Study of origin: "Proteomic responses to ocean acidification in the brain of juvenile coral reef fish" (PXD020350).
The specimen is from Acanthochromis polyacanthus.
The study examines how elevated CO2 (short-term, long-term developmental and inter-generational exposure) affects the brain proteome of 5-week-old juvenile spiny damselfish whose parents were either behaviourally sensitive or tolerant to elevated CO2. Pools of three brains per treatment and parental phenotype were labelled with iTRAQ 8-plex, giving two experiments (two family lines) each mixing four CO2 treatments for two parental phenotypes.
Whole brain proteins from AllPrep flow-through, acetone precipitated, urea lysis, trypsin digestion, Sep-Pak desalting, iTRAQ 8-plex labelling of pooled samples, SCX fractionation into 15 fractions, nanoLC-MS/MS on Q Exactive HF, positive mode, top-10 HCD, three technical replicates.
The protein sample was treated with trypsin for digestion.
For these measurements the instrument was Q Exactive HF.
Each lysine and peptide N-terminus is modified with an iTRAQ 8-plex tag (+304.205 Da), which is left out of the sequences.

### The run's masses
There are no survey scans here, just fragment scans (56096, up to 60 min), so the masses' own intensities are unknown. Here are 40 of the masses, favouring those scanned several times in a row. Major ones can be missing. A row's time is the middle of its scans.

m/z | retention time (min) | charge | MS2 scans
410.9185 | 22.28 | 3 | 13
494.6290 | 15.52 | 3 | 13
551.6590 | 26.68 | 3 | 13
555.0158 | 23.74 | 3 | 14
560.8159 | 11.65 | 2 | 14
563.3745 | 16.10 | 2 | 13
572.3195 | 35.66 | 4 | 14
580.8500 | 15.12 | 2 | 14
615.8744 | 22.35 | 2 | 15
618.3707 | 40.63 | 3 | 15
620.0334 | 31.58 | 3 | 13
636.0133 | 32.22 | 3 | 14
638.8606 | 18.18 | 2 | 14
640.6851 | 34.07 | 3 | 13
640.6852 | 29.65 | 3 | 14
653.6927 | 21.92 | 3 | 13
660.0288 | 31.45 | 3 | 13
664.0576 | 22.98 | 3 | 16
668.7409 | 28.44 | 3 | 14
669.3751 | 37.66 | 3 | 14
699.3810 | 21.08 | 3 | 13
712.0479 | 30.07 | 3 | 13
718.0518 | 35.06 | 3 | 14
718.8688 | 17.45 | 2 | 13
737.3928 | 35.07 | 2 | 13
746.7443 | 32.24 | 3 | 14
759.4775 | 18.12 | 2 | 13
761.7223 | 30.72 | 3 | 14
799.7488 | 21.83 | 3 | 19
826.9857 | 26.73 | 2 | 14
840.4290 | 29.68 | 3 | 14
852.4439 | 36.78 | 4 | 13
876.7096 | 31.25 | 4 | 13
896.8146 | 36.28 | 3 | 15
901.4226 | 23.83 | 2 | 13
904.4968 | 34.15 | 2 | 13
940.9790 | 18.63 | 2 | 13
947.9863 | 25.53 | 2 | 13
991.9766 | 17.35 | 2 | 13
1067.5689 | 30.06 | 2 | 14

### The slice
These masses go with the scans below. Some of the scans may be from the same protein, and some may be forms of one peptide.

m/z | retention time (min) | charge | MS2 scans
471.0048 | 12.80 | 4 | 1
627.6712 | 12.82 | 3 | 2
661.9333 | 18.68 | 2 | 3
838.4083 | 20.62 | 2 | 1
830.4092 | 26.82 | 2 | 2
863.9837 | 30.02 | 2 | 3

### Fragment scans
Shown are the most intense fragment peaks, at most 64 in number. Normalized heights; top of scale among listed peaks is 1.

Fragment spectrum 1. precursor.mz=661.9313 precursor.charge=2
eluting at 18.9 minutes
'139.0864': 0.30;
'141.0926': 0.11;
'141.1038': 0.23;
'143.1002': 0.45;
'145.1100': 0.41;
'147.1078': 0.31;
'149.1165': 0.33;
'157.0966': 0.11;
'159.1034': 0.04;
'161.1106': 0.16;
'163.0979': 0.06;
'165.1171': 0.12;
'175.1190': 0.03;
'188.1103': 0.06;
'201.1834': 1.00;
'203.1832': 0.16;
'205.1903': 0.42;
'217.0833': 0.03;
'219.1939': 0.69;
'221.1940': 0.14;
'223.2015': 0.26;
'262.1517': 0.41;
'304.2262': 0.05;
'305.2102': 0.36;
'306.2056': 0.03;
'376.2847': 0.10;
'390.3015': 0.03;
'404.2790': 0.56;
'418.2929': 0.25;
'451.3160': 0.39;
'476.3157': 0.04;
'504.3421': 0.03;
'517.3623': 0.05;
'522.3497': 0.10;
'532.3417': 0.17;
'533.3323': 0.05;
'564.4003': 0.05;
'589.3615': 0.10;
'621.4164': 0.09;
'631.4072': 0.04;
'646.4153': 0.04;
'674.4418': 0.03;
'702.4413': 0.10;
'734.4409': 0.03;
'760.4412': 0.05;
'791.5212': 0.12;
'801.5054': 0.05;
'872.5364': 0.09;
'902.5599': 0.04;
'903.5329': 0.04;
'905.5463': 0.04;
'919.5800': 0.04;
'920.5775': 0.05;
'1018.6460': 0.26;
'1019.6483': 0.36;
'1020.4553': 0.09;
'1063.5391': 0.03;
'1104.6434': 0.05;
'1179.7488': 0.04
Peaks accounted for: 451.3160 y1; 522.3497 y2; 621.4164 y3; 791.5212 y5; 919.5800 y6; 404.2790 b1; 532.3417 b2; 589.3615 b3; 702.4413 b4; 801.5054 b5; 872.5364 b6; 902.5599 y6-NH3; 376.2847 a1; 504.3421 a2; 674.4418 a4; 305.2102 tag ion
Top hit: VQGIVAK
Confidence: almost certain, 99%
From: Cellular retinoic acid-binding protein 1 (A0A3Q1F4S7)

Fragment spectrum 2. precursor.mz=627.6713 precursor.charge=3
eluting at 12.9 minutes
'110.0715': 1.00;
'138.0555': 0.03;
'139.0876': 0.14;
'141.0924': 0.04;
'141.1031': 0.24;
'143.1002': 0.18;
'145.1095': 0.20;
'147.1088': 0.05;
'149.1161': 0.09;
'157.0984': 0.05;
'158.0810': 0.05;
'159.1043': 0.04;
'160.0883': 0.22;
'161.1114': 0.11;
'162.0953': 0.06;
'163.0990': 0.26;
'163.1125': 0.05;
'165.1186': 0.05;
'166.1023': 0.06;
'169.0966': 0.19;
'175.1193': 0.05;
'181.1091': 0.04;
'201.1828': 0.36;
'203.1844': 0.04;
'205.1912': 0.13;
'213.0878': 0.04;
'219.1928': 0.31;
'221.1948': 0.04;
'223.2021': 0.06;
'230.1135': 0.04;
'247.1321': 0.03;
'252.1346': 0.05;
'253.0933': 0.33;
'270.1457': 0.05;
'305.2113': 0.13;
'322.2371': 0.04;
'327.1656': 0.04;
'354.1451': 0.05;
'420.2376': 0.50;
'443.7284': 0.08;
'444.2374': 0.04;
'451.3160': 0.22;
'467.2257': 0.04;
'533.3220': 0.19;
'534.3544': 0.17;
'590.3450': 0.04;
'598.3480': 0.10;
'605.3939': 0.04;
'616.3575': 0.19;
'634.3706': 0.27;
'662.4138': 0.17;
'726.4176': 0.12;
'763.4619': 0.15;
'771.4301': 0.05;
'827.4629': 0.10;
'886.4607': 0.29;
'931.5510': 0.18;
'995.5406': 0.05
Peaks accounted for: 451.3160 y1; 598.3480 y2; 726.4176 y4; 827.4629 y5; 995.5406 y7; 420.2376 b1; 533.3220 b2; 634.3706 b3; 771.4301 b4; 886.4607 b5; 443.7284 b5^2; 534.3544 y2-CH4SO; 605.3939 y3-CH4SO; 662.4138 y4-CH4SO; 763.4619 y5-CH4SO; 931.5510 y7-CH4SO; 616.3575 b3-H2O; 230.1135 int. ATG; 252.1346 int. PAT-H2O; 270.1457 int. PAT; 327.1656 int. PATG; 467.2257 int. ITHD; 110.0715 immonium H; 305.2113 tag ion
Top hit: DITHDPATGAM(ox)K
Confidence: almost certain, 99%
From: Cellular retinoic acid-binding protein 1 (A0A3Q1F4S7)

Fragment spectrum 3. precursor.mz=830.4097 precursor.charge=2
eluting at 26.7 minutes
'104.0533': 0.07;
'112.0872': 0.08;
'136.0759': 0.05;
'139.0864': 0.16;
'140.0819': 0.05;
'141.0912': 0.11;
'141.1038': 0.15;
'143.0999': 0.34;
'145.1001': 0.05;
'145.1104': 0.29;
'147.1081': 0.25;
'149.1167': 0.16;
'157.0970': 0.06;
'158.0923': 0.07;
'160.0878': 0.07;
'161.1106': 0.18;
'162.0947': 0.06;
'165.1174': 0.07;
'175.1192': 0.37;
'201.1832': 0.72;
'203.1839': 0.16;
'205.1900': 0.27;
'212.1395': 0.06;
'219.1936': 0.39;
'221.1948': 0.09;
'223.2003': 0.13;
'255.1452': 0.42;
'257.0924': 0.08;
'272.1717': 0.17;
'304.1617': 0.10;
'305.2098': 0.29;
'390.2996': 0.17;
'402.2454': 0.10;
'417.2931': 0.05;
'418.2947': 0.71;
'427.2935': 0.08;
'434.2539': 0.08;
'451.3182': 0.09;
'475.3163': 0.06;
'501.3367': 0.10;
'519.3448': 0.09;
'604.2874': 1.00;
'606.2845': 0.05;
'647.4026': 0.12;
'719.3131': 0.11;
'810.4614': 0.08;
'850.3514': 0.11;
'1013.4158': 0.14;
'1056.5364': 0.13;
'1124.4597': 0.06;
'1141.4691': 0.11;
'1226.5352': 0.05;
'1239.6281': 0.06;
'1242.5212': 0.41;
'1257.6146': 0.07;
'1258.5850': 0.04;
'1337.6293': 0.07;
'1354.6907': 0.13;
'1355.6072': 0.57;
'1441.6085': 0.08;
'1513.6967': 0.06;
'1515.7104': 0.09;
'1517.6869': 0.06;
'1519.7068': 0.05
Peaks accounted for: 175.1192 y1; 272.1717 y2; 604.2874 y6; 719.3131 y7; 850.3514 y8; 1013.4158 y9; 1141.4691 y10; 1242.5212 y11; 418.2947 b1; 519.3448 b2; 647.4026 b3; 810.4614 b4; 1056.5364 b6; 1257.6146 b9; 158.0923 y1-NH3; 255.1452 y2-NH3; 1124.4597 y10-NH3; 501.3367 b2-H2O; 390.2996 a1; 104.0533 immonium M; 112.0872 immonium R-NH3; 136.0759 immonium Y; 305.2098 tag ion
Top hit: LTQYMDGSGMPR
Confidence: almost certain, 99%
From: calcium/calmodulin-dependent protein kinase (A0A3Q1GEQ9)

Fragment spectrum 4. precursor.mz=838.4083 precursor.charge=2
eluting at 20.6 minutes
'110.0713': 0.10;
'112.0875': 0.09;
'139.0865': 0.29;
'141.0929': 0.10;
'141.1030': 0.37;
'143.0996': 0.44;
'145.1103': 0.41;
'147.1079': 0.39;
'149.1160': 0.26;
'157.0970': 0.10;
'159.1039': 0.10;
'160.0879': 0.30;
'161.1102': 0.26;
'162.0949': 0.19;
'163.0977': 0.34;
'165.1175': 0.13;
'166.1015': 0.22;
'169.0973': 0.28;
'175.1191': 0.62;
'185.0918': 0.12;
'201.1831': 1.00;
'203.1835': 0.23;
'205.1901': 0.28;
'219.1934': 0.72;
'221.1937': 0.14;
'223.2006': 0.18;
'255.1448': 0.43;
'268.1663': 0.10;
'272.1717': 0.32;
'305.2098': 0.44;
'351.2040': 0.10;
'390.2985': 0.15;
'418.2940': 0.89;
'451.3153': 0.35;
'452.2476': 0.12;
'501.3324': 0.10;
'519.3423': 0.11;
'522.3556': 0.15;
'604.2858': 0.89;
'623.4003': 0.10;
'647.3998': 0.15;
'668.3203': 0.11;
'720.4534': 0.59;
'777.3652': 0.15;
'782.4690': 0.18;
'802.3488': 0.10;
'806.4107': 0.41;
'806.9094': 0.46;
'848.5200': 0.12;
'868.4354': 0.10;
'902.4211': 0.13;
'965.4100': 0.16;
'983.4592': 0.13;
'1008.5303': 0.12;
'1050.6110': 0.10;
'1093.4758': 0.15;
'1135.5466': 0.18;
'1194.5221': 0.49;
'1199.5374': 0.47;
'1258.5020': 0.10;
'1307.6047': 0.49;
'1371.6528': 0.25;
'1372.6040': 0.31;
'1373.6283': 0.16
Against scan 3, the neutral mass is about 16.00 Da heavier. Recurring here: that scan's b1, b2, b3, y1, y2 and y6. Moved by the same mass: that scan's y11 to 1258.5020.
Peaks accounted for: 175.1191 y1; 272.1717 y2; 604.2858 y6; 1258.5020 y11; 418.2940 b1; 519.3423 b2; 647.3998 b3; 255.1448 y2-NH3; 802.3488 y8-CH4SO; 965.4100 y9-CH4SO; 1093.4758 y10-CH4SO; 1194.5221 y11-CH4SO; 501.3324 b2-H2O; 1008.5303 b6-CH4SO; 1199.5374 b8-NH3; 390.2985 a1; 806.4107 p-CH4SO^2; 112.0875 immonium R-NH3; 305.2098 tag ion; 806.9094 p-CH4SO^2 13C
Top hit: LTQYM(ox)DGSGMPR
Confidence: almost certain, 99%
From: calcium/calmodulin-dependent protein kinase (A0A3Q1GEQ9)

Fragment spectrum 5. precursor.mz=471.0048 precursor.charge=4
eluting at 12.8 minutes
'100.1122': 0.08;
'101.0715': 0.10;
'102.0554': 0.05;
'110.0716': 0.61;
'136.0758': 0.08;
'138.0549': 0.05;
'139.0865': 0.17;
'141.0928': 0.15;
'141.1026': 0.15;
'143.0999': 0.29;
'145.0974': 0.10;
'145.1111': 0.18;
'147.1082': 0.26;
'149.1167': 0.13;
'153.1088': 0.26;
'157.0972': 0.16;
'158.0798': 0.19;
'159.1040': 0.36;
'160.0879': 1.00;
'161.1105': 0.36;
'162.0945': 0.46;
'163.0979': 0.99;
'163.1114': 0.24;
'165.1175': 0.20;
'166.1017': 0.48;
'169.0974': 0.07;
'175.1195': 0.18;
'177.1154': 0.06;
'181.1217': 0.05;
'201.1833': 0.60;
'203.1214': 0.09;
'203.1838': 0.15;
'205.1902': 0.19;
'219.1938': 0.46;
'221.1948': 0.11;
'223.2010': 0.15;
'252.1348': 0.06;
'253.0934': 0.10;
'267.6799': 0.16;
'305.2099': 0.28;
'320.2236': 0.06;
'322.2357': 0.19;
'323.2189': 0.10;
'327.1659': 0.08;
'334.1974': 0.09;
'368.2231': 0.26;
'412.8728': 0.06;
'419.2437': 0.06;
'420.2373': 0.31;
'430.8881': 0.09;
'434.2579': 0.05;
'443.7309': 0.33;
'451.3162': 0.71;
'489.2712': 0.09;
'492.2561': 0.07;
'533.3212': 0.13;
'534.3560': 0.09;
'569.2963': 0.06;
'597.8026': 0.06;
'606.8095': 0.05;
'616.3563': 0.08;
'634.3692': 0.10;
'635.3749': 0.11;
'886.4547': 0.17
The same neutral mass as scan 2, at another charge and at about the same time. The peaks in common include that scan's b1, b2, b3, b5, b5^2 and y1.
Peaks accounted for: 451.3162 y1; 420.2373 b1; 533.3212 b2; 634.3692 b3; 886.4547 b5; 443.7309 b5^2; 492.2561 b6^2; 606.8095 b9^2; 534.3560 y2-CH4SO; 489.2712 y7-H2O^2; 616.3563 b3-H2O; 569.2963 b8-H2O^2; 597.8026 b9-H2O^2; 327.1659 int. PATG; 110.0716 immonium H; 305.2099 tag ion
Top hit: DITHDPATGAM(ox)K
Confidence: almost certain, 99%
From: Cellular retinoic acid-binding protein 1 (A0A3Q1F4S7)

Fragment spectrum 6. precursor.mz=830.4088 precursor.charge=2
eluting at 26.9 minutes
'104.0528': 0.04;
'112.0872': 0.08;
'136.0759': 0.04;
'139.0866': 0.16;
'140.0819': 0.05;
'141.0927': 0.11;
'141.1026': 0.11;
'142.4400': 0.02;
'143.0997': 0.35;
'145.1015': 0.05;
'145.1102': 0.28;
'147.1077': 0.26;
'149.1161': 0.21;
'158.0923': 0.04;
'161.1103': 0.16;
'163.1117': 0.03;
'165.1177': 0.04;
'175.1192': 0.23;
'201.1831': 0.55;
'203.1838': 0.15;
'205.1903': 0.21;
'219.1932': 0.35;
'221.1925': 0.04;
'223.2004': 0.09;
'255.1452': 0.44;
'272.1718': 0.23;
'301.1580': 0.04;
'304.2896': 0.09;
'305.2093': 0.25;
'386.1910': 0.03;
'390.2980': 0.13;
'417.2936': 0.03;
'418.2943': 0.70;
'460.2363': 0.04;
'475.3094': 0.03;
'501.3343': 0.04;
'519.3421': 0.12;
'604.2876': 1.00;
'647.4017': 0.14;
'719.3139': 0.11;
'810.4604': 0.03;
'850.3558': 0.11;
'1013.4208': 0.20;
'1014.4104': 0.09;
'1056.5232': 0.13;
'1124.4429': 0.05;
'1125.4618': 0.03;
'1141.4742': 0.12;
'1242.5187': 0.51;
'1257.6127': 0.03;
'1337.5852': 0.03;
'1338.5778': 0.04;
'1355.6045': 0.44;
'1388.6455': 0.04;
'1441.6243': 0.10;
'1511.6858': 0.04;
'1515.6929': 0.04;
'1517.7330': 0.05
The same precursor as scan 3 and at about the same time. The peaks in common include scan 3's y1, y2, y6, y7, y8, y9, y10 and y11.
Peaks accounted for: 175.1192 y1; 272.1718 y2; 460.2363 y4; 604.2876 y6; 719.3139 y7; 850.3558 y8; 1013.4208 y9; 1141.4742 y10; 1242.5187 y11; 418.2943 b1; 519.3421 b2; 647.4017 b3; 810.4604 b4; 1056.5232 b6; 1257.6127 b9; 1388.6455 b10; 158.0923 y1-NH3; 255.1452 y2-NH3; 386.1910 y3-NH3; 1124.4429 y10-NH3; 501.3343 b2-H2O; 390.2980 a1; 104.0528 immonium M; 112.0872 immonium R-NH3; 136.0759 immonium Y
Top hit: LTQYMDGSGMPR
Confidence: almost certain, 99%
From: calcium/calmodulin-dependent protein kinase (A0A3Q1GEQ9)

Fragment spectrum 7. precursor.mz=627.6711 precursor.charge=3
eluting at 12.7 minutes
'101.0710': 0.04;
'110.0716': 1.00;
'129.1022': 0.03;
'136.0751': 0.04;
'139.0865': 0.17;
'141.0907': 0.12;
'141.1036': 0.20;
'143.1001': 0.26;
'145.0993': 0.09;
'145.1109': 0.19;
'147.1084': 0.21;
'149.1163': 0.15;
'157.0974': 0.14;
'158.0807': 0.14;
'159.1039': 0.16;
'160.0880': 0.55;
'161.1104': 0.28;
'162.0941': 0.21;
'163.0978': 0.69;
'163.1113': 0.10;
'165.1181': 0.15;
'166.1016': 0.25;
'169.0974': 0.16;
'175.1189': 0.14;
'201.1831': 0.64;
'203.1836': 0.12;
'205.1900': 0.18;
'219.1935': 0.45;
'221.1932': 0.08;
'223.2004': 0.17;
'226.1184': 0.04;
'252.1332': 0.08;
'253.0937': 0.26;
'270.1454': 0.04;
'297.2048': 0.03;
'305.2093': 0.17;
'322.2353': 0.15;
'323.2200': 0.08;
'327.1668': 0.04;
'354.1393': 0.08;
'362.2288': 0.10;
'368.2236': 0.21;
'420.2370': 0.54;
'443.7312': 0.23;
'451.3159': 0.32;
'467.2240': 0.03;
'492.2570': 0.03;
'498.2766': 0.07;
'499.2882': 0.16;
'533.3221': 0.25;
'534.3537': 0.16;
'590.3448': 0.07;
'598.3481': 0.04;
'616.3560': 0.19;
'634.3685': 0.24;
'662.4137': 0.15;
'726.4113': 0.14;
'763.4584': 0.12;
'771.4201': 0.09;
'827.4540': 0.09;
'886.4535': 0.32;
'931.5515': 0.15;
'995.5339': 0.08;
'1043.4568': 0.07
Same precursor as scan 2 and at about the same time. Shared peaks include that scan's b4, b5, b5^2, y1, y2, y4, y5 and y7.
Peaks accounted for: 451.3159 y1; 598.3481 y2; 726.4113 y4; 827.4540 y5; 995.5339 y7; 498.2766 y7^2; 420.2370 b1; 533.3221 b2; 634.3685 b3; 771.4201 b4; 886.4535 b5; 443.7312 b5^2; 492.2570 b6^2; 534.3537 y2-CH4SO; 662.4137 y4-CH4SO; 763.4584 y5-CH4SO; 931.5515 y7-CH4SO; 616.3560 b3-H2O; 252.1332 int. PAT-H2O; 270.1454 int. PAT; 327.1668 int. PATG; 354.1393 int. THD; 467.2240 int. ITHD; 110.0716 immonium H; 305.2093 tag ion
Top hit: DITHDPATGAM(ox)K
Confidence: almost certain, 99%
From: Cellular retinoic acid-binding protein 1 (A0A3Q1F4S7)

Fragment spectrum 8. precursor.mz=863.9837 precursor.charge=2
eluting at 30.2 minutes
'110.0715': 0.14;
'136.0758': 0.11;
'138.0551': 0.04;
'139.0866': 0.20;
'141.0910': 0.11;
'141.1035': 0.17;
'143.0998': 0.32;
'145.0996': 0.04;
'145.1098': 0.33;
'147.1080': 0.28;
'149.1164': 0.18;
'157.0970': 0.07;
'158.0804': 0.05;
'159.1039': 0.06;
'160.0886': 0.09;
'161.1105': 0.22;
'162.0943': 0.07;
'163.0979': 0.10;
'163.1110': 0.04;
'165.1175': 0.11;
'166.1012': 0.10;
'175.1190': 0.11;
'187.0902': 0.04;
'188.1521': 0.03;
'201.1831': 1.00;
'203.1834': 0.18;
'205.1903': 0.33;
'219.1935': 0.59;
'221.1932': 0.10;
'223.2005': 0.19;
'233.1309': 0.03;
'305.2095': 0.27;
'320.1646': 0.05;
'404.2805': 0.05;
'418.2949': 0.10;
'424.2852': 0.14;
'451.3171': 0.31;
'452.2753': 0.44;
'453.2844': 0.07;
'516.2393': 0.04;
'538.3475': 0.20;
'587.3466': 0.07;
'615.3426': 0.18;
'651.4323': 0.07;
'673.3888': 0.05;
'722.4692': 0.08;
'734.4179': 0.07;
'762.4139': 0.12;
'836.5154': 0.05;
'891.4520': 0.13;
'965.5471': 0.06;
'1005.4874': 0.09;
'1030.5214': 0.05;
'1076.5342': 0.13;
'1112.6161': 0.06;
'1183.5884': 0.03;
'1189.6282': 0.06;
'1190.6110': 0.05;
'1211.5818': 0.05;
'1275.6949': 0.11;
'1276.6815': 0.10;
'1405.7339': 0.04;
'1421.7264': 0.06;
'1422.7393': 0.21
Peaks accounted for: 451.3171 y1; 538.3475 y2; 651.4323 y3; 722.4692 y4; 836.5154 y5; 965.5471 y6; 1112.6161 y7; 1275.6949 y8; 452.2753 b1; 615.3426 b2; 762.4139 b3; 891.4520 b4; 1005.4874 b5; 1076.5342 b6; 1189.6282 b7; 424.2852 a1; 587.3466 a2; 734.4179 a3; 136.0758 immonium Y; 305.2095 tag ion
Top hit: FYFENALSK
Confidence: almost certain, 99%
From: calcium/calmodulin-dependent protein kinase (A0A3Q1GEQ9)

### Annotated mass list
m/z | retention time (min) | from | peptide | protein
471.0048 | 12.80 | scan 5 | DITHDPATGAM(ox)K | Cellular retinoic acid-binding protein 1 (A0A3Q1F4S7)
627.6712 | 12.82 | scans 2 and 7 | DITHDPATGAM(ox)K | Cellular retinoic acid-binding protein 1 (A0A3Q1F4S7)
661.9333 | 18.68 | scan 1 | VQGIVAK | Cellular retinoic acid-binding protein 1 (A0A3Q1F4S7)
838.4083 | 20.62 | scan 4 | LTQYM(ox)DGSGMPR | calcium/calmodulin-dependent protein kinase (A0A3Q1GEQ9)
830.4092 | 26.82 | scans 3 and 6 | LTQYMDGSGMPR | calcium/calmodulin-dependent protein kinase (A0A3Q1GEQ9)
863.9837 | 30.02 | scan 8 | FYFENALSK | calcium/calmodulin-dependent protein kinase (A0A3Q1GEQ9)

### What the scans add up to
- Scans 1, 2, 5 and 7: 2 peptides of Cellular retinoic acid-binding protein 1 (A0A3Q1F4S7). These scans cover residues 43-54 and 125-131 of its 138 residues.
- Scans 3, 4, 6 and 8: 2 peptides of calcium/calmodulin-dependent protein kinase (A0A3Q1GEQ9). These scans cover residues 438-446 and 475-486 of its 519 residues.